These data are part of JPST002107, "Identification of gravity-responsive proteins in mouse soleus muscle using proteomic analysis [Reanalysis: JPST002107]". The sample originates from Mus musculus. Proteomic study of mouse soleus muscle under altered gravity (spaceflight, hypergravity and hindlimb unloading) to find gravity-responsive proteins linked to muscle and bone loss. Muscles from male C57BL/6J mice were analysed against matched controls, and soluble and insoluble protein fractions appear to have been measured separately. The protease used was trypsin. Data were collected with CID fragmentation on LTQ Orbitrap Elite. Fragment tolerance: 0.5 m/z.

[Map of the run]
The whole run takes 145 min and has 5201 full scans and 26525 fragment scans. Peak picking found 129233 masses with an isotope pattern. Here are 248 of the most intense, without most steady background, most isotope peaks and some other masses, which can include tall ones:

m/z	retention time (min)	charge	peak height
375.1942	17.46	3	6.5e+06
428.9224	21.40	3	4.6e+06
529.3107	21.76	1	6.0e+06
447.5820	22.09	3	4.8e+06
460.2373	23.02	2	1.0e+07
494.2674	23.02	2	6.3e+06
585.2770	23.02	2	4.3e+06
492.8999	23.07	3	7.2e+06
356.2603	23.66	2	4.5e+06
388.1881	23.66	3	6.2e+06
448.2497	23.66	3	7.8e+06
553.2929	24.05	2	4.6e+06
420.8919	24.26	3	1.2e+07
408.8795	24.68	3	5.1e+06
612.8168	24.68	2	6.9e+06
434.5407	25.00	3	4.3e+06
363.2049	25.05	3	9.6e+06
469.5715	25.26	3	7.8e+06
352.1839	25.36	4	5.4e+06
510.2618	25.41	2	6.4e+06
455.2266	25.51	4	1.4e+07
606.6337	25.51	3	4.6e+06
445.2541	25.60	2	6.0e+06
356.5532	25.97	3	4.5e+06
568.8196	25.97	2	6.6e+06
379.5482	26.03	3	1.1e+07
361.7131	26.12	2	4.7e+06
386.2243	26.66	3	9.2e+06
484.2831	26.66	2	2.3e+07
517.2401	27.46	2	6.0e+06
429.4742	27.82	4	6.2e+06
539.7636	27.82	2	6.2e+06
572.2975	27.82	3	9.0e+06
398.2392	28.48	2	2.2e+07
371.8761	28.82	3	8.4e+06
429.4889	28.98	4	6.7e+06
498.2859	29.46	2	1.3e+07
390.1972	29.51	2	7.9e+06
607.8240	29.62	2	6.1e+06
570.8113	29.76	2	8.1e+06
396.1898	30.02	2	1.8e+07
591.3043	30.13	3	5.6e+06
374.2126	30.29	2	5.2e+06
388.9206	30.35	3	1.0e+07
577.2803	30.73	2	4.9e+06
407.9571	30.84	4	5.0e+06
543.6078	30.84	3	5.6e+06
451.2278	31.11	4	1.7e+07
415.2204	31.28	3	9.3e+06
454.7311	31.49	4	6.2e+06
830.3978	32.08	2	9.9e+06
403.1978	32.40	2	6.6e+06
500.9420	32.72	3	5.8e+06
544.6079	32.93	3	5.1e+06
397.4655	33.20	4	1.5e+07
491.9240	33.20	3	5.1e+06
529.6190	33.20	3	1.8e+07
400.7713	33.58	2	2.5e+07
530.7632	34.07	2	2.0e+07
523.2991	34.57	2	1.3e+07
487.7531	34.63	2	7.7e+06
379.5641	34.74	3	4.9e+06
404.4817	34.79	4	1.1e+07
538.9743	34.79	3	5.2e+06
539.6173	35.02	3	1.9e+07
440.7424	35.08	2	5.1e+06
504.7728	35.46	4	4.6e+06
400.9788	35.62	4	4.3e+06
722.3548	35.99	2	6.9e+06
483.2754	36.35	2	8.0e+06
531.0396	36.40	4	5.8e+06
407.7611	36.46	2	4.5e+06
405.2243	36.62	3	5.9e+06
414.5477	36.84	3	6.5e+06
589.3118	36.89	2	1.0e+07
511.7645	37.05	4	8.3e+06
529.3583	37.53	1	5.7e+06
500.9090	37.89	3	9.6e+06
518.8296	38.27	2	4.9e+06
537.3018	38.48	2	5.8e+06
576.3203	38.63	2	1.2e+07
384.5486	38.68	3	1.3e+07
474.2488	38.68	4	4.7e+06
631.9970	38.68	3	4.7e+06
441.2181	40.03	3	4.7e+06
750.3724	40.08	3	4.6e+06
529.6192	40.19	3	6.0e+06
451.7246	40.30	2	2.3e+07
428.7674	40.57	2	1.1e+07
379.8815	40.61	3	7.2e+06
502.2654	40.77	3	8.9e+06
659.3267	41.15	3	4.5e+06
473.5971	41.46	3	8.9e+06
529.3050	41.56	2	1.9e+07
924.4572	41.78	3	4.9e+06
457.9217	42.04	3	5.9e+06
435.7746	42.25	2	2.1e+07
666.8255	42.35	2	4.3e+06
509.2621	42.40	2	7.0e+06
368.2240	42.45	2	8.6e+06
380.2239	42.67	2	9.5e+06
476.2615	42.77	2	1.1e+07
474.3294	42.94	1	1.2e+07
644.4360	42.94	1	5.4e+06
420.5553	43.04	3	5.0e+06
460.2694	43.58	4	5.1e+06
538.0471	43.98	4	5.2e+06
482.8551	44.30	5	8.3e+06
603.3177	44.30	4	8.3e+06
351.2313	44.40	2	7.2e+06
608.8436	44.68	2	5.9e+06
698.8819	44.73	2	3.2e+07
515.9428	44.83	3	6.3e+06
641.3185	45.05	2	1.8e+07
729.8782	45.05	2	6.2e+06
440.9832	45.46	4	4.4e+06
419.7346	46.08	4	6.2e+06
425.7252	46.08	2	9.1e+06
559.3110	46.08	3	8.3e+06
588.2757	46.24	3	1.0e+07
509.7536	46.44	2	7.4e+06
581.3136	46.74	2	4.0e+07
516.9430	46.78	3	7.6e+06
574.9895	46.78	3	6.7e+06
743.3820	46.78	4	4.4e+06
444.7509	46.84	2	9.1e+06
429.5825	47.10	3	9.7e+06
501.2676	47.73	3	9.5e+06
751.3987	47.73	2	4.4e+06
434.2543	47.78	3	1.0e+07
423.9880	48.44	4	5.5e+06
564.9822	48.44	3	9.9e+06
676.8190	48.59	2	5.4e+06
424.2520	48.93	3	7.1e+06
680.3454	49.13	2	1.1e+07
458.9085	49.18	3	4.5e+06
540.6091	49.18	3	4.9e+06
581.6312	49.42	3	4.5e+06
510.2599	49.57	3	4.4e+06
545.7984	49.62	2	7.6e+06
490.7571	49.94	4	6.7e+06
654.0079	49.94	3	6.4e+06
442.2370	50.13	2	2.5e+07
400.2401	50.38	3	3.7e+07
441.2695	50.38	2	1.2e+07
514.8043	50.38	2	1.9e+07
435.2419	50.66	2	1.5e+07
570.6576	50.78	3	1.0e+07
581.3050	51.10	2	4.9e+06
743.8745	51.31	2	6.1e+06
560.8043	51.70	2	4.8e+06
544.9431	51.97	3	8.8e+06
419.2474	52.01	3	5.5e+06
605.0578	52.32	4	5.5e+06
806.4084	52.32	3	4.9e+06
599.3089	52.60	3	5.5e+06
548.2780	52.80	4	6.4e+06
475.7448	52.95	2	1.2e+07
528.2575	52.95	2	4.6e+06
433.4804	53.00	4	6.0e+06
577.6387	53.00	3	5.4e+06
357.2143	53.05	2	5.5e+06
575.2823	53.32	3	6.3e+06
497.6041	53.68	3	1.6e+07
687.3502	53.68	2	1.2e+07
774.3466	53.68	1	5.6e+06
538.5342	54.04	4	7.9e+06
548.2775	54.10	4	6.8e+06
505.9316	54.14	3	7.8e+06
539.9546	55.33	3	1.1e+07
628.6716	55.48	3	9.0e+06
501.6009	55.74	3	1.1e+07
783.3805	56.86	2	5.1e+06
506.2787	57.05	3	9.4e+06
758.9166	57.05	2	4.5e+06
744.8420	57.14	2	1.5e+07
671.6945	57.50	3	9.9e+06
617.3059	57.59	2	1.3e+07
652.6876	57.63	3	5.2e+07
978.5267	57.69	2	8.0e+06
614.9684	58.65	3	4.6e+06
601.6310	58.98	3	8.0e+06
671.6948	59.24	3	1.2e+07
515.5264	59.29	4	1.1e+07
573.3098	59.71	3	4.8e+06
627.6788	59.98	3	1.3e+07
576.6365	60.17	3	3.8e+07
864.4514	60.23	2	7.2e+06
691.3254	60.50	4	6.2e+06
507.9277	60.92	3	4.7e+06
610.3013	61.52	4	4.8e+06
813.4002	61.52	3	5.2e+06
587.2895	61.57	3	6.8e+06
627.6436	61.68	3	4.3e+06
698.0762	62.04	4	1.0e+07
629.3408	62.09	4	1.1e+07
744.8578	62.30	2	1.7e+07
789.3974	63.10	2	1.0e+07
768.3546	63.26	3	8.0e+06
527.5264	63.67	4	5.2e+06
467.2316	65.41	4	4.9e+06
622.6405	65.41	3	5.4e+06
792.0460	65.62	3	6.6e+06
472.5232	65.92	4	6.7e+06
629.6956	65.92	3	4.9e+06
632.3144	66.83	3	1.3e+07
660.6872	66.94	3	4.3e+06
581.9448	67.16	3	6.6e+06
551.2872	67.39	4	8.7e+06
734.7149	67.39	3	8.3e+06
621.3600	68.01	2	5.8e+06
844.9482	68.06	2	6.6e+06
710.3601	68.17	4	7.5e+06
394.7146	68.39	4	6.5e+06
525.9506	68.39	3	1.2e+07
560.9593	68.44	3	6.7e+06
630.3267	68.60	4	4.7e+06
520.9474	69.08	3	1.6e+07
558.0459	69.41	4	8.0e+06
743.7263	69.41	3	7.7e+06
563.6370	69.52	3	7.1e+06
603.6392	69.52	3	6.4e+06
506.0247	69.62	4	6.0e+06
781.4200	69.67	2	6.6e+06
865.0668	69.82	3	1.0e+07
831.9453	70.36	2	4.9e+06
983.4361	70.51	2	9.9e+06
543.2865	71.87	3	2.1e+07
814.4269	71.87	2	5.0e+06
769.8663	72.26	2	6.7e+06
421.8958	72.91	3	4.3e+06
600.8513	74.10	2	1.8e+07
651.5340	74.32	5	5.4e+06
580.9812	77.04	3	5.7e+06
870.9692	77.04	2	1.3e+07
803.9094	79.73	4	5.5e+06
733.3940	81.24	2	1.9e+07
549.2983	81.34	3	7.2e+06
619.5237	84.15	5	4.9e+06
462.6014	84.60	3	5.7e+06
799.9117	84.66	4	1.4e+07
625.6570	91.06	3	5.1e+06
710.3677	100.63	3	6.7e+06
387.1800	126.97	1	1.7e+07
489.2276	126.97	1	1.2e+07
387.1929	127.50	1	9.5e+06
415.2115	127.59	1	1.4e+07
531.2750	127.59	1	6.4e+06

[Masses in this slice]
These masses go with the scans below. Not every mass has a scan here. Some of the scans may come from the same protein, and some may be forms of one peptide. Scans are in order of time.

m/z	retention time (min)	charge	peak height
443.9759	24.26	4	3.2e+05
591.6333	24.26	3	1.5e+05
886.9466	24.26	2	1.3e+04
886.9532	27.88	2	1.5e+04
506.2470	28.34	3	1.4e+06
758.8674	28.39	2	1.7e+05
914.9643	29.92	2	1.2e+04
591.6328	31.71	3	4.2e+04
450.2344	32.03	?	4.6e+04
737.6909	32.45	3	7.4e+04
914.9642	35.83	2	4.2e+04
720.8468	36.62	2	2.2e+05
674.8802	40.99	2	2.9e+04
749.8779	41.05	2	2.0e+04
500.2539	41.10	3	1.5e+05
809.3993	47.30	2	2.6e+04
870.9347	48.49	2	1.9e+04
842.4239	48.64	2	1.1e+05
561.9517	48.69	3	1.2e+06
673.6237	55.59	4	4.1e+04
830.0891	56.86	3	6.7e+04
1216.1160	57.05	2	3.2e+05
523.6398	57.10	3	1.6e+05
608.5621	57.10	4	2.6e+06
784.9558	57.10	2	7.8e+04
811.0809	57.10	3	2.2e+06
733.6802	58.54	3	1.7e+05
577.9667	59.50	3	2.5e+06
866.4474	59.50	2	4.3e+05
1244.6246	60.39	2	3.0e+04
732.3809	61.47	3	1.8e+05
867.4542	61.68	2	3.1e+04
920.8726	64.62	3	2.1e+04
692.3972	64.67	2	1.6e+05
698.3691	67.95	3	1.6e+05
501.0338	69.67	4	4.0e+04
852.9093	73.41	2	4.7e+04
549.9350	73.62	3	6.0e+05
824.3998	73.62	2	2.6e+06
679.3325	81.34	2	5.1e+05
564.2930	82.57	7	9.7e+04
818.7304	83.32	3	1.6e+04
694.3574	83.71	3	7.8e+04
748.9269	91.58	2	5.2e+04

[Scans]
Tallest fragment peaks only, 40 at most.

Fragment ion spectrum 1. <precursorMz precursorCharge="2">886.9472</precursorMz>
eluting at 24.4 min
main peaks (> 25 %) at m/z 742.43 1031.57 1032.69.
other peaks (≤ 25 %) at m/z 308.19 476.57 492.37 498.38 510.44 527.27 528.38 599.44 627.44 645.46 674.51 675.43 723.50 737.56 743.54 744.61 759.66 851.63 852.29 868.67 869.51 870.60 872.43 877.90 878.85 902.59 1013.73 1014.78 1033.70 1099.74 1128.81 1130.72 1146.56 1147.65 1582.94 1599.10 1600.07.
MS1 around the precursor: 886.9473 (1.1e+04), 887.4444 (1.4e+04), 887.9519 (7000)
Peak assignments: 674.51 y5; 902.59 y7 +VE; 1031.57 y8 +E; 1146.56 y9 +N[Deamidated]; 759.66 y12²⁺ +ELE; 498.38 b4; 627.44 b5 +E; 742.43 b6 +N[Deamidated]; 1099.74 b9 +EVE; 599.44 a5; 877.90 parent-H2O²⁺; 878.85 parent-NH3²⁺; 675.43 y5 isotope; 743.54 b6 isotope; 1032.69 y8 isotope; 1147.65 y9 isotope
Best match: VRELEN[Deamidated]EVENEQKR (prob. 99%)
From: Myosin-4 (Myh4, Q5SX39)

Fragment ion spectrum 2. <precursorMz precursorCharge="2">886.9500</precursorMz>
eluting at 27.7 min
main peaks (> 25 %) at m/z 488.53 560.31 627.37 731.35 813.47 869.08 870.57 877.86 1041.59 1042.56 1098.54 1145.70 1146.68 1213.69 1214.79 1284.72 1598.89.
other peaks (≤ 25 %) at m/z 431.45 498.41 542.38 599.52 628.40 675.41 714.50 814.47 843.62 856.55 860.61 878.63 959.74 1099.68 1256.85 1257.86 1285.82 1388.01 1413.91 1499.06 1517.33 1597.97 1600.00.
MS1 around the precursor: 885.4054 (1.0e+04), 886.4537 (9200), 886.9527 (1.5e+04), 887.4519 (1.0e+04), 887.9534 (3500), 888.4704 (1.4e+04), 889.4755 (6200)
Peak assignments: 431.45 y3 +QKR; 560.31 y4 +E; 675.41 y5 +N[Deamidated]; 498.41 b4; 627.37 b5 +E; 870.57 b7 +NE; 1098.54 b9 +VE; 1213.69 b10 +N[Deamidated]; 1598.89 b13 +EQK; 542.38 y4-H2O; 599.52 a5; 877.86 parent-H2O²⁺; 628.40 b5 isotope; 1099.68 b9 isotope; 1214.79 b10 isotope; 1600.00 b13 isotope
Best match: VRELENEVEN[Deamidated]EQKR (prob. 90%)
From: Myosin-4 (Myh4, Q5SX39)

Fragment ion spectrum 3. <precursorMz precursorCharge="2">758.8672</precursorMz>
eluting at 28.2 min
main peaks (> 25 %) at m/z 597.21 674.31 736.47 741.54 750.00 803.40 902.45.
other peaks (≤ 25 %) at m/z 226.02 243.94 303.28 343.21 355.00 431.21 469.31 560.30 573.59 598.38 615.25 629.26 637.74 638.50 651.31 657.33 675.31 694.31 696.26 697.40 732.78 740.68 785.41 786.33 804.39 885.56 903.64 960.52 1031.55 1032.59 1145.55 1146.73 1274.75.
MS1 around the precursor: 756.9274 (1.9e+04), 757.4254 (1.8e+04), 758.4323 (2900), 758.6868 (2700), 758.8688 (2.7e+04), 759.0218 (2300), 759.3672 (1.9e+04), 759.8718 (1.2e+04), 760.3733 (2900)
Compared with scan 1, the neutral mass is about 256.16 Da lighter. Shared peaks include that scan's y5, y7 and y8.
Peak assignments: 303.28 y2 +KR; 431.21 y3 +Q; 560.30 y4 +E; 674.31 y5 +N; 803.40 y6 +E; 902.45 y7 +V; 1031.55 y8 +E; 1145.55 y9 +N; 573.59 y9²⁺; 1274.75 y10 +E; 637.74 y10²⁺; 694.31 y11²⁺ +L; 615.25 b5; 657.33 y5-NH3; 785.41 y6-H2O; 786.33 y6-NH3; 885.56 y7-NH3; 226.02 b2-NH3; 469.31 b4-NH3; 597.21 b5-H2O; 696.26 b6-H2O; 750.00 parent-H2O²⁺; 598.38 b5-H2O isotope; 675.31 y5 isotope; 804.39 y6 isotope; 903.64 y7 isotope; 1032.59 y8 isotope; 1146.73 y9 isotope
Best match: ELENEVENEQKR (prob. 99%)
From: Myosin-4 (Myh4, Q5SX39)

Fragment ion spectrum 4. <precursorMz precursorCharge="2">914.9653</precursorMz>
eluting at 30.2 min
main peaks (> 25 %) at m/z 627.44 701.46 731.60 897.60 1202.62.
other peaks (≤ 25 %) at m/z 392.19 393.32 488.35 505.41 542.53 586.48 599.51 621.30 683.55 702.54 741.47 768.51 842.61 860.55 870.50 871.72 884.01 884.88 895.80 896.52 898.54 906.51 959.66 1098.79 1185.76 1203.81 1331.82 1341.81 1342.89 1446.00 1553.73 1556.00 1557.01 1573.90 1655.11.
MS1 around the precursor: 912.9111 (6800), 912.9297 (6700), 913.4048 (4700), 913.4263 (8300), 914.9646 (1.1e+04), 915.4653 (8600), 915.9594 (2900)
Compared with scan 2, this peptide measures about 56.03 Da heavier. Recurring here: scan 2's b5, b7 and b9. Shifted by that mass: scan 2's b13 to 1655.11, y5 to 731.60.
Peak assignments: 488.35 y3 +QK[Carbamidomethyl]R; 731.60 y5 +NE; 860.55 y6 +E; 959.66 y7 +V; 1202.62 y9 +NE; 1331.82 y10 +E; 1573.90 y12 +EL; 627.44 b5; 741.47 b6 +N; 870.50 b7 +E; 1098.79 b9 +VE; 1341.81 b11 +NE; 1655.11 b13 +QK[Carbamidomethyl]; 1185.76 y9-NH3; 599.51 a5 or y4-H2O; 1203.81 y9 isotope; 1342.89 b11 isotope
Best match: VRELENEVENEQK[Carbamidomethyl]R (prob. 70%)
From: Myosin-4 (Myh4, Q5SX39), if the peptide is right

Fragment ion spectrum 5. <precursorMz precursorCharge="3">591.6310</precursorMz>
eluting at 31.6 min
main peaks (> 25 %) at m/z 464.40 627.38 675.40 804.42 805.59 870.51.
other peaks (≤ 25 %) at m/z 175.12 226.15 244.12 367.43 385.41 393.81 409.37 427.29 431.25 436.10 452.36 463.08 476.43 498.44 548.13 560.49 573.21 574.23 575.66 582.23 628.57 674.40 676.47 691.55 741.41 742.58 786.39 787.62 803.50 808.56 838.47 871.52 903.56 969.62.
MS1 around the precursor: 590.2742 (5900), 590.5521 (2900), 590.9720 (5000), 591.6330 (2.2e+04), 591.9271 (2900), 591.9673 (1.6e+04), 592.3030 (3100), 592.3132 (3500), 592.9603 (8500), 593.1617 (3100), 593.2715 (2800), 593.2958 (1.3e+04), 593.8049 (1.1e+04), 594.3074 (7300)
Same neutral mass as scan 2, at another charge, but 4 min later. Recurring here: that scan's b4, b5, b7, y3, y4 and y5.
Peak assignments: 175.12 y1 +R; 431.25 y3 +QK; 560.49 y4 +E; 675.40 y5 +N[Deamidated]; 804.42 y6 +E; 903.56 y7 +V; 452.36 y7²⁺; 574.23 y9²⁺ +NE; 385.41 b3 +VRE; 498.44 b4 +L; 627.38 b5 +E; 741.41 b6 +N; 870.51 b7 +E; 436.10 b7²⁺; 969.62 b8 +V; 786.39 y6-H2O; 476.43 b8-H2O²⁺; 628.57 b5 isotope; 676.47 y5 isotope; 742.58 b6 isotope; 805.59 y6 isotope; 871.52 b7 isotope
Best match: VRELENEVEN[Deamidated]EQKR (prob. 85%)
From: Myosin-4 (Myh4, Q5SX39)

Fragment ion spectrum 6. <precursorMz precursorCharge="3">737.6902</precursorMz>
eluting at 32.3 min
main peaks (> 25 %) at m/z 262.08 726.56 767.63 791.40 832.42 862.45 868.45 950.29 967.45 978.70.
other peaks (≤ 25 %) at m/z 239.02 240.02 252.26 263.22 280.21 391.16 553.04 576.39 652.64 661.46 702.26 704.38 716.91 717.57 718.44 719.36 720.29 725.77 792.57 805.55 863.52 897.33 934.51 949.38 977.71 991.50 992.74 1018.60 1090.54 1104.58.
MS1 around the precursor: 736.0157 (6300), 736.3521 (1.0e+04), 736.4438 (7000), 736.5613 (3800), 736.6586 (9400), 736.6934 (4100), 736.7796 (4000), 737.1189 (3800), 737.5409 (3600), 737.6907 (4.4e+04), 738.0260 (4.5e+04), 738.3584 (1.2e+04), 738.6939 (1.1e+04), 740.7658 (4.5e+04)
Peak assignments: 262.08 y2 +SR; 391.16 y3 +E; 576.39 y4 +K[Carbamidomethyl]; 704.38 y5 +Q; 791.40 y6 +S; 862.45 y7 +A; 991.50 y8 +E; 1104.58 y9 +L; 553.04 y9²⁺; 716.91 y12²⁺ +QAE; 767.63 y13²⁺ +T; 652.64 y16³⁺ or y11²⁺; 792.57 y6 isotope; 863.52 y7 isotope
Best match: QKYEETQAELEASQK[Carbamidomethyl]ESR (prob. 80%); or QKYEETQAELEASQKE[Carbamidomethyl]SR (prob. 10%)
The doubt is over which residue is modified.
From: Myosin-4 (Myh4, Q5SX39)

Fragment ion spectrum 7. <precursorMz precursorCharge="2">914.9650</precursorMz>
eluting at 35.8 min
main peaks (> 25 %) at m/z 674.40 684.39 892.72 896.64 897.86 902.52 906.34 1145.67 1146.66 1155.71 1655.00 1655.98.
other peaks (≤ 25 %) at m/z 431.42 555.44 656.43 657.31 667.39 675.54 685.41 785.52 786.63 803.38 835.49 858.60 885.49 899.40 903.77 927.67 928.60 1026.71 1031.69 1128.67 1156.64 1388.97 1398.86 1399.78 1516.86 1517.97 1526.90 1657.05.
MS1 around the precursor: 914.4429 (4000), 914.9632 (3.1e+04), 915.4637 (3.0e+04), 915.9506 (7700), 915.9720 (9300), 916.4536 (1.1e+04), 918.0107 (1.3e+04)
Compared with scan 1, the neutral mass is about 56.04 Da heavier. Recurring here: that scan's y5, y7 and y8. Shifted by that mass: that scan's b9 to 1155.71.
Peak assignments: 431.42 y3 +QKR; 674.40 y5 +NE; 803.38 y6 +E; 902.52 y7 +V; 1031.69 y8 +E; 1145.67 y9 +N; 1516.86 y12 +ELE; 555.44 b4; 684.39 b5 +E; 927.67 b7 +NE; 1026.71 b8 +V; 1155.71 b9 +E; 1398.86 b11 +NE; 1526.90 b12 +Q; 1655.00 b13 +K; 785.52 y6-H2O; 885.49 y7-NH3; 1128.67 y9-NH3; 667.39 b5-NH3; 656.43 a5 or y5-H2O; 906.34 parent-H2O²⁺; 675.54 y5 isotope; 685.41 b5 isotope; 786.63 y6-H2O isotope; 928.60 b7 isotope; 1146.66 y9 isotope; 1156.64 b9 isotope; 1399.78 b11 isotope; 1517.97 y12 isotope; 1655.98 b13 isotope
Best match: [Carbamidomethyl]-VRELENEVENEQKR (prob. 70%)
From: Myosin-4 (Myh4, Q5SX39), if the peptide is right

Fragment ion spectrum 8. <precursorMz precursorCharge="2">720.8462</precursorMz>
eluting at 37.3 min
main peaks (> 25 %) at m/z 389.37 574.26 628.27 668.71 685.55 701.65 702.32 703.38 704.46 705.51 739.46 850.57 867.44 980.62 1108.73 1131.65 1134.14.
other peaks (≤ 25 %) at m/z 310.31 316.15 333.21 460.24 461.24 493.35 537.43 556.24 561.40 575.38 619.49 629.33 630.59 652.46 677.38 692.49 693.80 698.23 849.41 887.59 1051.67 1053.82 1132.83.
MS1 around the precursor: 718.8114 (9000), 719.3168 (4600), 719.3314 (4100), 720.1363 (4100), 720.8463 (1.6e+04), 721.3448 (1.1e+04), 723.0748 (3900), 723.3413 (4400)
Peak assignments: 310.31 y2 +YK; 537.43 y4 +NL; 652.46 y5 +D; 739.46 y6 +S; 867.44 y7 +Q; 980.62 y8 +I; 1108.73 y9 +Q; 628.27 y10²⁺ +M[Oxidation]; 333.21 b3 +NAM[Oxidation]; 461.24 b4 +Q; 574.26 b5 +I; 702.32 b6 +Q; 1131.65 b10; 316.15 b3-NH3; 575.38 b5 isotope; 703.38 b6 isotope; 1132.83 b10 isotope
Best match: NAM[Oxidation]QIQSDNLYK (prob. 99%)
From: Nebulin (Neb, A0A571BF58)

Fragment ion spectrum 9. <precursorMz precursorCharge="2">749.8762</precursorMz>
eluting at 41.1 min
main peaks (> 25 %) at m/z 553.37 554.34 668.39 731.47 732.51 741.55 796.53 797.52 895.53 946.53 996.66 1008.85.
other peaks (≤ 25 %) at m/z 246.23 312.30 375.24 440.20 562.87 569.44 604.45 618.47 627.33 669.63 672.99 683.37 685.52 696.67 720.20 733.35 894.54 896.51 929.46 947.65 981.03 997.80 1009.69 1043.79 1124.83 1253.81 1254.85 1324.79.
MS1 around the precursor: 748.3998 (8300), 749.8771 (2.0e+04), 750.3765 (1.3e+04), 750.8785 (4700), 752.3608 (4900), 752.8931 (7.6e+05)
Peak assignments: 312.30 y2 +HR; 440.20 y3 +Q; 553.37 y4 +L; 668.39 y5 +D; 796.53 y6 +K; 895.53 y7 +V; 996.66 y8 +T; 1124.83 y9 +Q; 562.87 y9²⁺; 1253.81 y10 +E; 627.33 y10²⁺; 246.23 b2 +NM; 375.24 b3 +E; 604.45 b5 +QT; 946.53 b8 +VKD; 1324.79 b11 +LQH; 618.47 y10-H2O²⁺; 929.46 b8-NH3; 554.34 y4 isotope; 797.52 y6 isotope; 896.51 y7 isotope; 947.65 b8 isotope; 997.80 y8 isotope; 1254.85 y10 isotope
Best match: NMEQTVKDLQHR (prob. 99%)
From: Myosin-4 (Myh4, Q5SX39) (or a close relative)

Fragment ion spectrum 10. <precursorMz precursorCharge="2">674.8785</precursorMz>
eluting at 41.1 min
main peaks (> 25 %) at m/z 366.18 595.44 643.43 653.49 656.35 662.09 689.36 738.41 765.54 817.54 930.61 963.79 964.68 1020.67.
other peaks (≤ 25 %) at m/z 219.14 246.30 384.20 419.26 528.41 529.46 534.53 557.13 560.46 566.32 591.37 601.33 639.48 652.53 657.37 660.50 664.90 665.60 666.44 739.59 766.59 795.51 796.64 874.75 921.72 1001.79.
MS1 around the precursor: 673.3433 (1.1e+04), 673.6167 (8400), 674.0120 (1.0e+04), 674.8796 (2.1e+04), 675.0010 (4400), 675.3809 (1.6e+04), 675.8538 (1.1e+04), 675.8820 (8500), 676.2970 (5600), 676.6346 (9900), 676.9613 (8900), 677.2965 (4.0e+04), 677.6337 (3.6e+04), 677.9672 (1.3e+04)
Peak assignments: 246.30 y2 +VK; 560.46 y5 +NTV; 689.36 y6 +E; 817.54 y7 +K; 930.61 y8 +L; 1001.79 y9 +A; 601.33 y11²⁺ +AE; 219.14 b2 +FA; 419.26 b4 +EA; 660.50 b6 +LK; 643.43 b6-NH3
Best match: FAEALKENTVVK (prob. 99%)
From: Leiomodin-2 (Lmod2, Q3UHZ5)

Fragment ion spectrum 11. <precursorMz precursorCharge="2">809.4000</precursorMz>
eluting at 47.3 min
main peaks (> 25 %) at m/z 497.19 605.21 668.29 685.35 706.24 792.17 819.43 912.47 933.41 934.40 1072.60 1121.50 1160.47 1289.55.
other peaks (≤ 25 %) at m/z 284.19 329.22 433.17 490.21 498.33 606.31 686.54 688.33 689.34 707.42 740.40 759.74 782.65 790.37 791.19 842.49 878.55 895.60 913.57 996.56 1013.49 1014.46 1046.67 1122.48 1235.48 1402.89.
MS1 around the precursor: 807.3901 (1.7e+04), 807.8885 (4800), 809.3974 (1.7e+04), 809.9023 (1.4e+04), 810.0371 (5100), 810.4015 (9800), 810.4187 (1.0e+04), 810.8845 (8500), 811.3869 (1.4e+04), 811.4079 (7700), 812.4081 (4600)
Peak assignments: 433.17 y4; 490.21 y5 +G; 605.21 y6 +N[Deamidated]; 706.24 y7 +T; 819.43 y8 +L; 933.41 y9 +N; 1046.67 y10 +I; 1160.47 y11 +N; 1289.55 y12 +E; 329.22 b3 +SQI; 685.35 b6 +ENI; 912.47 b8 +NL; 1013.49 b9 +T; 688.33 y7-H2O; 668.29 b6-NH3; 996.56 b9-NH3; 606.31 y6 isotope; 686.54 b6 isotope; 689.34 y7-H2O isotope; 707.42 y7 isotope; 913.57 b8 isotope; 934.40 y9 isotope; 1014.46 b9 isotope
Best match: SQIENINLTN[Deamidated]GNSGR (prob. 98%)
From: Leiomodin-2 (Lmod2, Q3UHZ5)

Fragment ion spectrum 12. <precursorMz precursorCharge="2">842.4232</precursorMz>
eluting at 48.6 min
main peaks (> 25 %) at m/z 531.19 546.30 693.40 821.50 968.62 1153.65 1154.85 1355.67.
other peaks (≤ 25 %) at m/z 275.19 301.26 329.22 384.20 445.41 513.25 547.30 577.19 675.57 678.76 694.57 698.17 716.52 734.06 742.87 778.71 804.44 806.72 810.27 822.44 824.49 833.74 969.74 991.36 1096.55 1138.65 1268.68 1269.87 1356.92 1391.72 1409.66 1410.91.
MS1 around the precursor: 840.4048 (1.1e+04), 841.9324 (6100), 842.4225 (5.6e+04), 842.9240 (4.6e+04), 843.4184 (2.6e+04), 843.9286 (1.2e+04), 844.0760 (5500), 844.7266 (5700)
Peak assignments: 275.19 y2 +KK; 445.41 y4 +GI; 546.30 y5 +T; 693.40 y6 +F; 821.50 y7 +Q; 968.62 y8 +F; 1096.55 y9 +Q; 1153.65 y10 +G; 577.19 y10²⁺; 1268.68 y11 +D; 1355.67 y12 +S; 742.87 y13²⁺ +E; 778.71 y14²⁺ +A; 329.22 b4; 531.19 b6 +SD; 991.36 b10; 1409.66 b14; 675.57 y6-H2O; 804.44 y7-NH3; 734.06 y13-H2O²⁺; 513.25 b6-H2O; 833.74 parent-H2O²⁺; 547.30 y5 isotope; 694.57 y6 isotope; 822.44 y7 isotope; 969.74 y8 isotope; 1154.85 y10 isotope; 1269.87 y11 isotope
Best match: AGAESDGQFQFTGIKK (prob. 99%)
From: ATP synthase F(0) complex subunit k, mitochondrial (Atp5mk, Q78IK2)

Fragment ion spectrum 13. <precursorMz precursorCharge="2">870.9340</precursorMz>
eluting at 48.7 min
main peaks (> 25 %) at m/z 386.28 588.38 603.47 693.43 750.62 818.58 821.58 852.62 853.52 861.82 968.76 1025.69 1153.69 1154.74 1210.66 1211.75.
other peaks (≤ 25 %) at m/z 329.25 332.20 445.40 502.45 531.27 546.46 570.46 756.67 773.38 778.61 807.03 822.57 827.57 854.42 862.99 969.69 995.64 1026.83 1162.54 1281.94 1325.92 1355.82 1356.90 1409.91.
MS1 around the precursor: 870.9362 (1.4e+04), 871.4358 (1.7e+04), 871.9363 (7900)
Relative to scan 12, the neutral mass is about 57.02 Da heavier. The peaks in common include scan 12's y4, y5, y6, y7, y8, y10, y12 and y14²⁺. Shifted by that mass: that scan's b4 to 386.28, b6 to 588.38.
Peak assignments: 445.40 y4; 546.46 y5 +T; 693.43 y6 +F; 821.58 y7 +Q; 968.76 y8 +F; 1153.69 y10 +GQ; 1355.82 y12 +SD; 778.61 y14²⁺ +AE; 807.03 y15²⁺ +G; 386.28 b4; 588.38 b6 +SD; 773.38 b8 +GQ; 861.82 parent-H2O²⁺; 822.57 y7 isotope; 969.69 y8 isotope; 1154.74 y10 isotope; 1356.90 y12 isotope
Best match: [Carbamidomethyl]-AGAESDGQFQFTGIKK (prob. 65%)
From: ATP synthase F(0) complex subunit k, mitochondrial (Atp5mk, Q78IK2), if the peptide is right

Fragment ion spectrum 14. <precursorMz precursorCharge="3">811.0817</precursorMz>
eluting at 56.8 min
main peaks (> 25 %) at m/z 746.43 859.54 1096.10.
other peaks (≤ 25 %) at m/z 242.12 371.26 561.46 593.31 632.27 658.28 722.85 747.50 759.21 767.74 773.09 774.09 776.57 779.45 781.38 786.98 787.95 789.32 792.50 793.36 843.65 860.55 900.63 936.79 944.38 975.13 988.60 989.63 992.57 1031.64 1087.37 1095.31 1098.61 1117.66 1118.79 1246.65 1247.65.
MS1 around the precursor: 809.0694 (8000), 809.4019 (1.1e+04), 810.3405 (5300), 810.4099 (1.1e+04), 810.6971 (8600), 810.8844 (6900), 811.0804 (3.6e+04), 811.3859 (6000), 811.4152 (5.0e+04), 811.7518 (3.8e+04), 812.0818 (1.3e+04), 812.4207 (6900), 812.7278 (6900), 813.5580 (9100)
Peak assignments: 561.46 y5; 632.27 y6 +A; 746.43 y7 +N; 859.54 y8 +I; 988.60 y9 +E; 1117.66 y10 +E; 1246.65 y11 +E; 781.38 y14²⁺ +AED; 1095.31 y19²⁺; 242.12 b2 +IK; 371.26 b3 +E; 593.31 b10²⁺; 658.28 b11²⁺ +E; 722.85 b12²⁺ +E; 786.98 b13²⁺ +E; 843.65 b14²⁺ +I; 900.63 b15²⁺ +N; 1098.61 b19-H2O²⁺; 747.50 y7 isotope; 860.55 y8 isotope; 989.63 y9 isotope; 1118.79 y10 isotope; 1247.65 y11 isotope
Best match: IKELTERAEDEEEINAELTAK (prob. 99%)
From: Myosin-4 (Myh4, Q5SX39)

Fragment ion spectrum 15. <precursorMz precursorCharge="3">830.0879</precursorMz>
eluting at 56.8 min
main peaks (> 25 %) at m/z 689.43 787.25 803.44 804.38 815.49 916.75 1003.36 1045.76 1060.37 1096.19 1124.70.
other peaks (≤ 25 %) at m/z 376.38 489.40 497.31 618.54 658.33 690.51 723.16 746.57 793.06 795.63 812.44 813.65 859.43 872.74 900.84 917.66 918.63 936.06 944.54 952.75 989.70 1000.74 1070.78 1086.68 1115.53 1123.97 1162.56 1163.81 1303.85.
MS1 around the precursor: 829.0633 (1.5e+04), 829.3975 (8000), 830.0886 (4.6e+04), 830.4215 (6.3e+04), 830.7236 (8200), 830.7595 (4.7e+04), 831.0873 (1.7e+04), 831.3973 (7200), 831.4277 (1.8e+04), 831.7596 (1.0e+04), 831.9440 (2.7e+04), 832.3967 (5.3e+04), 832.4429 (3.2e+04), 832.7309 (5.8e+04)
Peak assignments: no assignments
Best match: no confident match

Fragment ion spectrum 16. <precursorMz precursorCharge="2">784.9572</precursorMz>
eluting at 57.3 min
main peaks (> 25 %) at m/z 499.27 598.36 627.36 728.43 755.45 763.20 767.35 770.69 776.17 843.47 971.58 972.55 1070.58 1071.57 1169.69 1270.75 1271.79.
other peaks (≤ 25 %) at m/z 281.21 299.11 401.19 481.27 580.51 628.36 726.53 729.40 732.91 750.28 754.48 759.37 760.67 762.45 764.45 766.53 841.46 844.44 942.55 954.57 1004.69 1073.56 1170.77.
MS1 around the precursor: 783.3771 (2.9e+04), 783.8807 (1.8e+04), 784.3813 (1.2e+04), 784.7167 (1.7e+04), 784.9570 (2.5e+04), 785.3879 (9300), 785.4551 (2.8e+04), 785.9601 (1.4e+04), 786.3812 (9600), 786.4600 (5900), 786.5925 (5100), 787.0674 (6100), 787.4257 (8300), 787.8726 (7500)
Peak assignments: 401.19 y3 +ILR; 627.36 y5 +PE; 728.43 y6 +T; 843.47 y7 +D; 971.58 y8 +Q; 1070.58 y9 +V; 1169.69 y10 +V; 1270.75 y11 +T; 299.11 b3 +GKI; 499.27 b5 +TV; 598.36 b6 +V; 726.53 b7 +Q; 841.46 b8 +D; 942.55 b9 +T; 954.57 y8-NH3; 281.21 b3-H2O; 481.27 b5-H2O; 580.51 b6-H2O; 776.17 parent-H2O²⁺; 628.36 y5 isotope; 729.40 y6 isotope; 844.44 y7 isotope; 972.55 y8 isotope; 1071.57 y9 isotope; 1170.77 y10 isotope; 1271.79 y11 isotope
Best match: GKITVVQDTPEILR (prob. 99%)
From: Nebulin (Neb, A0A571BF58)

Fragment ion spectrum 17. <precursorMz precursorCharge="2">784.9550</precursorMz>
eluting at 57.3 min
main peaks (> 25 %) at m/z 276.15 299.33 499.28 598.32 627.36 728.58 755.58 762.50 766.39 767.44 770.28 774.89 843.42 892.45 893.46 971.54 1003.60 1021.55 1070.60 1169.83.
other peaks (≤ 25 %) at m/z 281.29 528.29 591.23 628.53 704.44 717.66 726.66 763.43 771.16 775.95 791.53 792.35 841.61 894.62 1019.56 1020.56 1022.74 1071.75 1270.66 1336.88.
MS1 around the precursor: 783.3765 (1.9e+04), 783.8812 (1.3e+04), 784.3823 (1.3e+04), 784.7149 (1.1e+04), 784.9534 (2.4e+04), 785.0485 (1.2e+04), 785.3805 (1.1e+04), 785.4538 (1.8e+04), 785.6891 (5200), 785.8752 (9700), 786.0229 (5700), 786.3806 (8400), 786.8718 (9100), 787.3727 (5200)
Same precursor as scan 16 and at about the same time. The peaks in common include that scan's b8, y5, y6, y7, y8, y9, y10 and y11.
Peak assignments: 627.36 y5; 728.58 y6 +T; 843.42 y7 +D; 971.54 y8 +Q; 1070.60 y9 +V; 1169.83 y10 +V; 1270.66 y11 +T; 299.33 b3 +GKI; 499.28 b5 +TV; 598.32 b6 +V; 726.66 b7 +Q; 841.61 b8 +D; 281.29 b3-H2O; 1021.55 b10-H2O; 628.53 y5 isotope; 1022.74 b10-H2O isotope; 1071.75 y9 isotope
Best match: GKITVVQDTPEILR (prob. 99%)
From: Nebulin (Neb, A0A571BF58)

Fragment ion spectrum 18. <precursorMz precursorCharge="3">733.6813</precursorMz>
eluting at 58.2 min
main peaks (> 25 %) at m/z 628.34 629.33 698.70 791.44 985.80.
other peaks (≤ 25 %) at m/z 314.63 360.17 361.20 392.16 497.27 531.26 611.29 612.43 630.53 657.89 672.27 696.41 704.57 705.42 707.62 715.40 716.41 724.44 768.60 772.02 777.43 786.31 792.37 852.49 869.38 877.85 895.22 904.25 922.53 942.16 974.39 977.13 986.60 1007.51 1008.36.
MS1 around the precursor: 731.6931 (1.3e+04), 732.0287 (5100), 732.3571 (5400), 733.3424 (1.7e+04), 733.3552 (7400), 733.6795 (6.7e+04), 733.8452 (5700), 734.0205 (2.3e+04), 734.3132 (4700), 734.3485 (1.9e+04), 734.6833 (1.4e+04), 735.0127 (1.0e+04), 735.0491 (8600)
Peak assignments: 360.17 y3 +ANR; 497.27 y4 +H; 611.29 y5 +N; 724.44 y6 +L; 852.49 y7 +Q; 791.44 y13²⁺; 877.85 y15²⁺ +GD; 942.16 y16²⁺ +E; 628.34 y16³⁺; 1007.51 y17²⁺ +M; 672.27 y17³⁺; 974.39 b8; 612.43 y5 isotope
Best match: K[Carbamidomethyl]MEGDLNEMEIQLNHANR (prob. 55%); or [Carbamidomethyl]-KMEGDLNEMEIQLNHANR (prob. 30%)
The doubt is over which residue is modified.
From: Myosin-4 (Myh4, Q5SX39) (or a close relative)

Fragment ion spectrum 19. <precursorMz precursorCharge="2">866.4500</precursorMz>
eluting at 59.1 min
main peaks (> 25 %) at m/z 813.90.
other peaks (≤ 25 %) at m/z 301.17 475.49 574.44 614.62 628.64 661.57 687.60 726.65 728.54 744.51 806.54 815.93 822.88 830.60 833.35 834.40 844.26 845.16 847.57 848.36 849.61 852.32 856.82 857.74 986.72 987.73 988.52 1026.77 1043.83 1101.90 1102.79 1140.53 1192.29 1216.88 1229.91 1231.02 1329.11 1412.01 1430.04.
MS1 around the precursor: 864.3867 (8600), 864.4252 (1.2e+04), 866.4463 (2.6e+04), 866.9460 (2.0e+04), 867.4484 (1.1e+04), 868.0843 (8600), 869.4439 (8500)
Peak assignments: 475.49 y3 +YHR; 574.44 y4 +V; 687.60 y5 +I; 986.72 y8 +ALD; 1101.90 y9 +D; 1229.91 y10 +K; 1329.11 y11 +V; 1430.04 y12 +T; 301.17 b2 +YH; 744.51 b6; 1043.83 b9 +ALD; 1412.01 y12-H2O; 726.65 b6-H2O; 1026.77 b9-NH3; 856.82 parent-H2O²⁺; 987.73 y8 isotope; 1102.79 y9 isotope; 1231.02 y10 isotope
Best match: YHTVKDALDIVYHR with an M+2 precursor (prob. 90%)
From: Nebulin (Neb, A0A571BF58)

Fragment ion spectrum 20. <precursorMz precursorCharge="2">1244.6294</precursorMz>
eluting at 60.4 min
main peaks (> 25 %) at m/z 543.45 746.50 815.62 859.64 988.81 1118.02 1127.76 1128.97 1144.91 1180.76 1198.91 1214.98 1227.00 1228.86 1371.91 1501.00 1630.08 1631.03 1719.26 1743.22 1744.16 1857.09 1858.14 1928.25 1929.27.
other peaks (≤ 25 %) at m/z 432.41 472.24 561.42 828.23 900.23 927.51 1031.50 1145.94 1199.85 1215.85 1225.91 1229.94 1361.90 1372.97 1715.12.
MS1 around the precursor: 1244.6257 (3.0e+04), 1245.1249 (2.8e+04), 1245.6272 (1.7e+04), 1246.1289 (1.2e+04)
Against scan 14, the neutral mass is about 57.02 Da heavier. Recurring here: that scan's y5, y9 and y10. Moved by the same mass, divided by the ion's charge: that scan's b13²⁺ to 815.62.
Peak assignments: 432.41 y4; 561.42 y5 +E; 988.81 y9; 1118.02 y10 +E; 1361.90 y12 +DE; 1031.50 y18²⁺; 927.51 b7; 1127.76 b9 +AE; 1371.91 b11 +DE; 1501.00 b12 +E; 1630.08 b13 +E; 815.62 b13²⁺; 1743.22 b14 +I; 1857.09 b15 +N; 1928.25 b16 +A; 543.45 y5-H2O; 1225.91 b10-NH3; 1214.98 a10; 1715.12 a14; 859.64 y8 or y15²⁺; 1372.97 b11 isotope; 1631.03 b13 isotope; 1744.16 b14 isotope; 1858.14 b15 isotope; 1929.27 b16 isotope
Best match: [Carbamidomethyl]-IKELTERAEDEEEINAELTAK (prob. 60%); or IK[Carbamidomethyl]ELTERAEDEEEINAELTAK (prob. 10%)
The doubt is over which residue is modified.
From: Myosin-4 (Myh4, Q5SX39), if the peptide is right

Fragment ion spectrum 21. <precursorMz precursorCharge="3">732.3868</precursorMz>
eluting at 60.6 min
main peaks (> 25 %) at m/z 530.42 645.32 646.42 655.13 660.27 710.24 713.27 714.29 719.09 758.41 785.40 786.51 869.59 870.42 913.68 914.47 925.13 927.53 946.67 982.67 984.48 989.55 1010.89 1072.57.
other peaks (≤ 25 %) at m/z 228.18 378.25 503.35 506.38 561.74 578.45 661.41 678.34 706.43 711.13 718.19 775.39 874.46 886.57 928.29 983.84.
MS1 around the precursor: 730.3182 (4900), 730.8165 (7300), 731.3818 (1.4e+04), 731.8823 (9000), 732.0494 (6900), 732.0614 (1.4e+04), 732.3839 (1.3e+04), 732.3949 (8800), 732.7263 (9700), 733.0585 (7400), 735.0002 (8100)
Peak assignments: 578.45 y5; 706.43 y6 +K; 869.59 y7 +Y; 982.67 y8 +L; 984.48 y17²⁺; 228.18 b2 +VK; 713.27 b6; 874.46 b15²⁺; 655.13 b12-H2O²⁺; 870.42 y7 isotope; 983.84 y8 isotope
Best match: VKLN[Deamidated]QENLSSVLYKENMGK (prob. 80%)
From: Nebulin (Neb, A0A571BF58), if the peptide is right

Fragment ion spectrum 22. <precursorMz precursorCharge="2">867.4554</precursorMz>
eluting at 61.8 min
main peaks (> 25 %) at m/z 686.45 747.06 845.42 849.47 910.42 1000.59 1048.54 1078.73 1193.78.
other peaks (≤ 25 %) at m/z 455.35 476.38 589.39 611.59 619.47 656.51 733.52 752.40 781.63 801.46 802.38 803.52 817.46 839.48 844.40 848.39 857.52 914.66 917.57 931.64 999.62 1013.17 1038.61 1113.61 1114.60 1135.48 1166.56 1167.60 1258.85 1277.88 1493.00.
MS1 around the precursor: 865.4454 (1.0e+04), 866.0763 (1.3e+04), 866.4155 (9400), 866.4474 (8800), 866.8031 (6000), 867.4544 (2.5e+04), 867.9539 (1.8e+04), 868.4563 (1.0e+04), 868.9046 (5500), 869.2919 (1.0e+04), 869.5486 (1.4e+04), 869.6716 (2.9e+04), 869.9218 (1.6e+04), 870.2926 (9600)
Peak assignments: 476.38 y4; 589.39 y5 +L; 686.45 y6 +P; 817.46 y7 +M; 931.64 y8 +N; 1078.73 y9 +F; 1193.78 y10 +D; 1493.00 y13 +GGK[Carbamidomethyl]; 747.06 y13²⁺; 656.51 b6; 803.52 b7 +F; 917.57 b8 +N; 1048.54 b9 +M; 1258.85 b11 +PL; 914.66 y8-NH3
Best match: LQGGK[Carbamidomethyl]DFNMPLTISR (prob. 70%)
From: LIM domain-binding protein 3 (Ldb3, Q9JKS4), if the peptide is right

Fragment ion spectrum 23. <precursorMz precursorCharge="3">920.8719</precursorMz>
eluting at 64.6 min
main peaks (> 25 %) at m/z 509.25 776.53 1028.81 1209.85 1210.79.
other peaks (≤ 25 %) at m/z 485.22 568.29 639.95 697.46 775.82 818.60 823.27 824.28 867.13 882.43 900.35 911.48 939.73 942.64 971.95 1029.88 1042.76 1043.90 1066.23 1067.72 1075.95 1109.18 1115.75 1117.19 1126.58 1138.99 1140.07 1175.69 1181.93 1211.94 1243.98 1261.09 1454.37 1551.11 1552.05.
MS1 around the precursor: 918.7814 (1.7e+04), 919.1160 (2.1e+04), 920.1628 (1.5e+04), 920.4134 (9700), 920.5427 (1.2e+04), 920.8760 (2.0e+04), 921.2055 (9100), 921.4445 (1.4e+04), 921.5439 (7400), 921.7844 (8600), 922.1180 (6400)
Peak assignments: 509.25 y4; 818.60 y7 +PVI; 1028.81 y9 +PL; 1115.75 y10 +S; 1551.11 y14; 867.13 b16²⁺; 971.95 b18²⁺ +PL; 1126.58 b21²⁺ +PVI; 1243.98 b23²⁺ or y11; 1029.88 y9 isotope; 1552.05 y14 isotope
Best match: SK[Carboxymethyl]RPIPISTTAPPIQSPLPVIPHQK (prob. 35%)
From: LIM domain-binding protein 3 (Ldb3, Q9JKS4), if the peptide is right

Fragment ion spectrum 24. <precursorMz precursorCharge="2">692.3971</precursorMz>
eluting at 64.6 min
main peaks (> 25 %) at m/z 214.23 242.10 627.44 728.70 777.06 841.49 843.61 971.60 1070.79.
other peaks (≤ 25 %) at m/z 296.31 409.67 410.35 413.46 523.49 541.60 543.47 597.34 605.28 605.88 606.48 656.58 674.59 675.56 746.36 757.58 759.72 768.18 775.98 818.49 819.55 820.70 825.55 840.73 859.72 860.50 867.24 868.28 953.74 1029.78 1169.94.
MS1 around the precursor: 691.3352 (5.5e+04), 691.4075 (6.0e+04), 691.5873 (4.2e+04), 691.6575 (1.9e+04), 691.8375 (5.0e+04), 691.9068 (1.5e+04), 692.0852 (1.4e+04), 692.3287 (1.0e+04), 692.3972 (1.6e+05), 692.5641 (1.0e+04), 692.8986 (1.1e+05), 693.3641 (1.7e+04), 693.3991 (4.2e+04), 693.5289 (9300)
Against scan 17, this peptide measures about 185.12 Da lighter. Shared peaks include scan 17's y5, y6, y7, y8, y9 and y10. Shifted by that mass: scan 17's b6 to 413.46 (b4 here), b7 to 541.60 (b5 here), b8 to 656.58 (b6 here).
Peak assignments: 627.44 y5; 728.70 y6 +T; 843.61 y7 +D; 971.60 y8 +Q; 1070.79 y9 +V; 1169.94 y10 +V; 413.46 b4; 541.60 b5 +Q; 656.58 b6 +D; 757.58 b7 +T; 825.55 y7-H2O; 953.74 y8-H2O; 296.31 b3-H2O; 523.49 b5-H2O
Best match: ITVVQDTPEILR (prob. 99%)
From: Nebulin (Neb, A0A571BF58)

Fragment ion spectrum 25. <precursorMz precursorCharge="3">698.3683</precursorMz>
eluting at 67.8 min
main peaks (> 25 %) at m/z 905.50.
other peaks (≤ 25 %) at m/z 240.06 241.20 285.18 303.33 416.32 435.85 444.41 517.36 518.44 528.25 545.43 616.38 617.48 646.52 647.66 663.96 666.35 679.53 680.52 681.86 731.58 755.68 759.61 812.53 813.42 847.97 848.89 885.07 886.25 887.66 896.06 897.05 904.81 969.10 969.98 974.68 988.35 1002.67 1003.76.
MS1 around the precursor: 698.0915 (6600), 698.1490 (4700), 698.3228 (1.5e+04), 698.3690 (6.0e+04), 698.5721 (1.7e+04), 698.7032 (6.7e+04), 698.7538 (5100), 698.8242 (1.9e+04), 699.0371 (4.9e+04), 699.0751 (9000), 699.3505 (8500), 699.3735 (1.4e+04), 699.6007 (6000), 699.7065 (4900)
Peak assignments: 303.33 y2 +KR; 416.32 y3 +L; 517.36 y4 +T; 646.52 y5 +E; 759.61 y6 +L; 887.66 y7 +Q; 444.41 y7²⁺; 1002.67 y8 +D; 812.53 y13²⁺; 847.97 y14²⁺ +A; 904.81 y15²⁺ +N; 969.10 y16²⁺ +K; 616.38 b5-NH3; 285.18 b2 or y2-H2O; 518.44 y4 isotope; 617.48 b5-NH3 isotope; 647.66 y5 isotope; 1003.76 y8 isotope
Best match: [Carbamidomethyl]-VKNAYEESLDQLETLKR (prob. 75%); or VK[Carbamidomethyl]NAYEESLDQLETLKR (prob. 10%)
The doubt is over which residue is modified.
From: Myosin-4 (Myh4, Q5SX39)

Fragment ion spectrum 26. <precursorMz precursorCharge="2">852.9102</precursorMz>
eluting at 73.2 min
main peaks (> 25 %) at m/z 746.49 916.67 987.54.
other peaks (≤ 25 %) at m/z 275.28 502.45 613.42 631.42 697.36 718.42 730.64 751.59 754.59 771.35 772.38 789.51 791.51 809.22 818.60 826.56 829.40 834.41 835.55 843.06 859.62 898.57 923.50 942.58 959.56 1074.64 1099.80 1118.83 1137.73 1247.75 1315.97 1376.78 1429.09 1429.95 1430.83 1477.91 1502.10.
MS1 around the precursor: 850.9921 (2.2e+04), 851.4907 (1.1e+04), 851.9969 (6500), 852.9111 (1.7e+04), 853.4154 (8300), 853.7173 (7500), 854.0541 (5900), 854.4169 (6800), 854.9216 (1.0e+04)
Peak assignments: no assignments
Best match: no confident match

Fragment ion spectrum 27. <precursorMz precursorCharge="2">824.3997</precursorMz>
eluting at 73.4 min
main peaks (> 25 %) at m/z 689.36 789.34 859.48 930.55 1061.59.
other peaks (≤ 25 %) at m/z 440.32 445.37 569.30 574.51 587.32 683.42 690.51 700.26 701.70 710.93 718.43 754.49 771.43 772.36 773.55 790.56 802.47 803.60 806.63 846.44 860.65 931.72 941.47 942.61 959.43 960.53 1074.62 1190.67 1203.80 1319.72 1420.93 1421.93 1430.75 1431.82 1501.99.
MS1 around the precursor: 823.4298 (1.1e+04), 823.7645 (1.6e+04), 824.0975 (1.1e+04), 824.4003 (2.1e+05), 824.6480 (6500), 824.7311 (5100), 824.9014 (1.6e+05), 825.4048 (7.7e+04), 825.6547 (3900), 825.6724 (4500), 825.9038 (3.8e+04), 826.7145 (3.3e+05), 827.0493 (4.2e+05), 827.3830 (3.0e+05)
Peak assignments: 445.37 y4; 574.51 y5 +E; 689.36 y6 +D; 802.47 y7 +L; 859.48 y8 +G; 930.55 y9 +A; 1061.59 y10 +M; 1190.67 y11 +E; 1319.72 y12 +E; 710.93 y13²⁺ +T; 587.32 b5; 718.43 b6 +M; 789.34 b7 +A; 846.44 b8 +G; 959.43 b9 +L; 1074.62 b10 +D; 1430.75 b13 +ENI; 440.32 b4-H2O; 569.30 b5-H2O; 700.26 b6-H2O; 771.43 b7-H2O; 772.36 b7-NH3; 941.47 b9-H2O; 942.61 b9-NH3; 773.55 b7-NH3 isotope; 803.60 y7 isotope; 860.65 y8 isotope; 931.72 y9 isotope; 960.53 b9 isotope; 1431.82 b13 isotope
Best match: NLTEEMAGLDENIAK (prob. 99%)
From: Myosin-4 (Myh4, Q5SX39) (or a close relative)

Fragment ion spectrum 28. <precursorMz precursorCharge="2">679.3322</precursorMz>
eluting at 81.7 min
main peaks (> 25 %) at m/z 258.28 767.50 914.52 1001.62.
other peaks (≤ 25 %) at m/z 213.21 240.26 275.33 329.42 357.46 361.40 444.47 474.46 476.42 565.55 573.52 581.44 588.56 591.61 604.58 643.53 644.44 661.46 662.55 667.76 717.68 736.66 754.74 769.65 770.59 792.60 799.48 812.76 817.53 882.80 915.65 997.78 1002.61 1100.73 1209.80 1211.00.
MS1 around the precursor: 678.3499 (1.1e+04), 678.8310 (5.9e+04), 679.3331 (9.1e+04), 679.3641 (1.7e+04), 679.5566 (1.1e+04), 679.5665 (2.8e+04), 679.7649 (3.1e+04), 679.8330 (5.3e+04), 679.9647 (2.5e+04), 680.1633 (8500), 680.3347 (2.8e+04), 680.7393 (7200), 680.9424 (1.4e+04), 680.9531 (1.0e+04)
Peak assignments: 361.40 y2 +WR; 476.42 y3 +D; 604.58 y4 +Q; 767.50 y5 +Y; 914.52 y6 +F; 1001.62 y7 +S; 1100.73 y8 +V; 258.28 b3 +SGL; 357.46 b4 +V; 444.47 b5 +S; 591.61 b6 +F; 754.74 b7 +Y; 882.80 b8 +Q; 997.78 b9 +D; 240.26 b3-H2O; 573.52 b6-H2O; 736.66 b7-H2O; 329.42 a4; 915.65 y6 isotope; 1002.61 y7 isotope
Best match: SGLVSFYQDWR (prob. 99%)
From: Angiopoietin-related protein 7 (Angptl7, Q8R1Q3)

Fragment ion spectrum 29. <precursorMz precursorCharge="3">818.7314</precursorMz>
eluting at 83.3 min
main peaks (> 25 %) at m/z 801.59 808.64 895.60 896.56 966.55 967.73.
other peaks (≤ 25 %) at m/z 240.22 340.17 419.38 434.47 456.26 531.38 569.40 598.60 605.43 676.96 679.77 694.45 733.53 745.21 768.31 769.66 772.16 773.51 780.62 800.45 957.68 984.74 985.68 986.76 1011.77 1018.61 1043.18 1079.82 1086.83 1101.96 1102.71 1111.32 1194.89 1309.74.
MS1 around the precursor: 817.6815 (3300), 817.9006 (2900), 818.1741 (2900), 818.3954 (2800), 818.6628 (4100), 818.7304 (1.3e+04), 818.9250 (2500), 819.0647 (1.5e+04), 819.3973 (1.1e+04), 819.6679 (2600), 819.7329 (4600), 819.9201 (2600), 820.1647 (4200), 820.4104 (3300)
Peak assignments: 434.47 y4; 694.45 y6 +ME; 808.64 y7 +N; 895.60 y8 +S; 966.55 y9 +A; 1079.82 y10 +L; 1194.89 y11 +D; 1309.74 y12 +D; 745.21 b12²⁺; 780.62 b13²⁺ +A; 1111.32 b19²⁺; 240.22 b2-H2O; 456.26 b4-H2O; 569.40 b5-H2O; 679.77 b11-H2O²⁺; 896.56 y8 isotope; 967.73 y9 isotope
Best match: EKSELK[Carbamidomethyl]MEIDDLASNMETVSK (prob. 35%); or EKSELKM[Carbamidomethyl]EIDDLASNMETVSK (prob. 10%); or EKSELKME[Carbamidomethyl]IDDLASNMETVSK (prob. 5%); or EKSELKMEID[Carbamidomethyl]DLASNMETVSK (prob. 5%)
The doubt is over which residue is modified.
From: Myosin-4 (Myh4, Q5SX39), if the peptide is right

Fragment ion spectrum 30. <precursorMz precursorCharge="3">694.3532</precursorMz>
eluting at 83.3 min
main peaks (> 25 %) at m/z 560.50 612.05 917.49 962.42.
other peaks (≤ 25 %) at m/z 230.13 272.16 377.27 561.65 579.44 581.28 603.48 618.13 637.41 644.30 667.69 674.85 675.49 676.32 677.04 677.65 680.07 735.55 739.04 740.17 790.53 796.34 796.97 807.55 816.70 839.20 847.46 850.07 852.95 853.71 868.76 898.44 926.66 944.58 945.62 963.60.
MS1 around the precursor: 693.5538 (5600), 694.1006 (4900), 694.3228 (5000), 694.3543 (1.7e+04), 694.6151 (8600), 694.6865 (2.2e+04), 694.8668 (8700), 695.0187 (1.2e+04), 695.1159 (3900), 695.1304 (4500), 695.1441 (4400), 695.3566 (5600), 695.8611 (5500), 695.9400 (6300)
Peak assignments: 735.55 y7; 560.50 y10²⁺ +LRD; 674.85 y12²⁺ +ND; 739.04 y13²⁺ +K; 796.34 y14²⁺ +D; 852.95 y15²⁺ +I; 926.66 y16²⁺ +F; 637.41 y17³⁺ +G; 230.13 b2 +[Carbamidomethyl]-DG; 377.27 b3 +F; 847.46 b7; 962.42 b8 +D; 944.58 b8-H2O; 963.60 b8 isotope
Best match: [Carbamidomethyl]-DGFIDKNDLRDTFAALGR (prob. 65%); or D[Carbamidomethyl]GFIDKNDLRDTFAALGR (prob. 5%)
The doubt is over which residue is modified.
From: Myosin regulatory light chain 2, ventricular/cardiac muscle isoform (Myl2, P51667), if the peptide is right

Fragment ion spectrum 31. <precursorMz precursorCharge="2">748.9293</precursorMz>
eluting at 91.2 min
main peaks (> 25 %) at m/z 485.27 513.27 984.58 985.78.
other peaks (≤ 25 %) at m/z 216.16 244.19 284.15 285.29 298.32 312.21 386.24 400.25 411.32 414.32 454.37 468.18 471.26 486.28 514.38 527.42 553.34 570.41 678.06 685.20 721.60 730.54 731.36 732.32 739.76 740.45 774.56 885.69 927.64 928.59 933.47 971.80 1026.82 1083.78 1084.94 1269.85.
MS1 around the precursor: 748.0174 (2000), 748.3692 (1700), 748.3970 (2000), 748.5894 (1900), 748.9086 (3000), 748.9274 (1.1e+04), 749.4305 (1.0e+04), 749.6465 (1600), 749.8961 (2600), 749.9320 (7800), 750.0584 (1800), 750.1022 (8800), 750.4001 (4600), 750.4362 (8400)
Peak assignments: 774.56 y7; 984.58 y9 +PI; 1083.78 y10 +V; 1269.85 y11 +W; 414.32 b4; 513.27 b5 +V; 386.24 a4; 485.27 a5; 514.38 b5 isotope; 985.78 y9 isotope; 1084.94 y10 isotope
Best match: GIGWVPIGSLD[Carbamidomethyl]VVK (prob. 15%); or [Carbamidomethyl]-GIGWVPIGSLDVVK (prob. 15%); or GIGWVPIGSLDVVK[Carbamidomethyl] (prob. 5%)
The doubt is over which residue is modified.
From: Nebulin (Neb, A0A571BF58), if the peptide is right

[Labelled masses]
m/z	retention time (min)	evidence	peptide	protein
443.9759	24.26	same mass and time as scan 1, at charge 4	VRELEN[Deamidated]EVENEQKR	Myh4
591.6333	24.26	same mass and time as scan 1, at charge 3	VRELEN[Deamidated]EVENEQKR	Myh4
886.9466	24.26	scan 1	VRELEN[Deamidated]EVENEQKR	Myh4
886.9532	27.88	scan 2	VRELENEVEN[Deamidated]EQKR	Myh4
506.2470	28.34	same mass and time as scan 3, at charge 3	ELENEVENEQKR	Myh4
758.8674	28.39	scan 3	ELENEVENEQKR	Myh4
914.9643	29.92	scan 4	VRELENEVENEQK[Carbamidomethyl]R (uncertain)	Myh4, if the peptide is right
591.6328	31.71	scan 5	VRELENEVEN[Deamidated]EQKR	Myh4
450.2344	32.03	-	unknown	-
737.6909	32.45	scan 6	QKYEETQAELEASQK[Carbamidomethyl]ESR (site uncertain)	Myh4
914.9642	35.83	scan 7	[Carbamidomethyl]-VRELENEVENEQKR (uncertain)	Myh4, if the peptide is right
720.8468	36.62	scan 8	NAM[Oxidation]QIQSDNLYK	Neb
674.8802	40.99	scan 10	FAEALKENTVVK	Lmod2
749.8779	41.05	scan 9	NMEQTVKDLQHR	Myh4 (or a close relative)
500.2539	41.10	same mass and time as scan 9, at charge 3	NMEQTVKDLQHR	Myh4 (or a close relative)
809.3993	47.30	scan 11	SQIENINLTN[Deamidated]GNSGR	Lmod2
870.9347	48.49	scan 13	[Carbamidomethyl]-AGAESDGQFQFTGIKK (uncertain)	Atp5mk, if the peptide is right
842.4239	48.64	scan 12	AGAESDGQFQFTGIKK	Atp5mk
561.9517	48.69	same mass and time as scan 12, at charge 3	AGAESDGQFQFTGIKK	Atp5mk
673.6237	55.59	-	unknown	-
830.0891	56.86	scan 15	unknown	-
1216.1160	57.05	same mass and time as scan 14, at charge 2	IKELTERAEDEEEINAELTAK	Myh4
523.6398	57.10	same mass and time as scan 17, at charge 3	GKITVVQDTPEILR	Neb
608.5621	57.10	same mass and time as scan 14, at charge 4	IKELTERAEDEEEINAELTAK	Myh4
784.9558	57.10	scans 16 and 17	GKITVVQDTPEILR	Neb
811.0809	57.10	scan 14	IKELTERAEDEEEINAELTAK	Myh4
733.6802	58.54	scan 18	K[Carbamidomethyl]MEGDLNEMEIQLNHANR (site uncertain)	Myh4 (or a close relative)
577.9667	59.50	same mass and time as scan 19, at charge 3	YHTVKDALDIVYHR with an M+2 precursor	Neb
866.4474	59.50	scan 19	YHTVKDALDIVYHR with an M+2 precursor	Neb
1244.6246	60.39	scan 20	[Carbamidomethyl]-IKELTERAEDEEEINAELTAK (uncertain)	Myh4, if the peptide is right
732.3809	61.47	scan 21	VKLN[Deamidated]QENLSSVLYKENMGK (uncertain)	Neb, if the peptide is right
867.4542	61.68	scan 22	LQGGK[Carbamidomethyl]DFNMPLTISR (uncertain)	Ldb3, if the peptide is right
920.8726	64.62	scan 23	SK[Carboxymethyl]RPIPISTTAPPIQSPLPVIPHQK (only a guess)	Ldb3, if the peptide is right
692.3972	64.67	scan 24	ITVVQDTPEILR	Neb
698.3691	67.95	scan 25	[Carbamidomethyl]-VKNAYEESLDQLETLKR (site uncertain)	Myh4
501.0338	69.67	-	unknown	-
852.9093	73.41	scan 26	unknown	-
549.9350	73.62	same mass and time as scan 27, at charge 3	NLTEEMAGLDENIAK	Myh4 (or a close relative)
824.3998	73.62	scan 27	NLTEEMAGLDENIAK	Myh4 (or a close relative)
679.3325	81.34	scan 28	SGLVSFYQDWR	Angptl7
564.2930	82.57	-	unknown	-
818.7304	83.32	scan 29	EKSELK[Carbamidomethyl]MEIDDLASNMETVSK (only a guess)	Myh4, if the peptide is right
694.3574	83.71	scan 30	[Carbamidomethyl]-DGFIDKNDLRDTFAALGR (uncertain)	Myl2, if the peptide is right
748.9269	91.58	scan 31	GIGWVPIGSLD[Carbamidomethyl]VVK (only a guess)	Neb, if the peptide is right

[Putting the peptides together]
- Scans 1, 2, 3, 5, 6, 9, 14, 18, 25 and 27: 8 peptides of Myosin-4 (Myh4, Q5SX39). These scans cover residues 923-943, 981-995, 1462-1479, 1488-1504, 1621-1638, 1789-1800 and 1823-1836 of its 1939 residues. 3 of the peptides could also come from a close relative. Scans 4, 7, 20 and 29 may belong here too.
- Scans 8, 16, 17, 19 and 24: 4 peptides of Nebulin (Neb, A0A571BF58). These scans cover residues 1665-1676, 6001-6014 and 6887-6900 of its 7523 residues. Scans 21 and 31 may belong here too.
- Scans 10 and 11: 2 peptides of Leiomodin-2 (Lmod2, Q3UHZ5). These scans cover residues 172-186 and 239-250 of its 550 residues.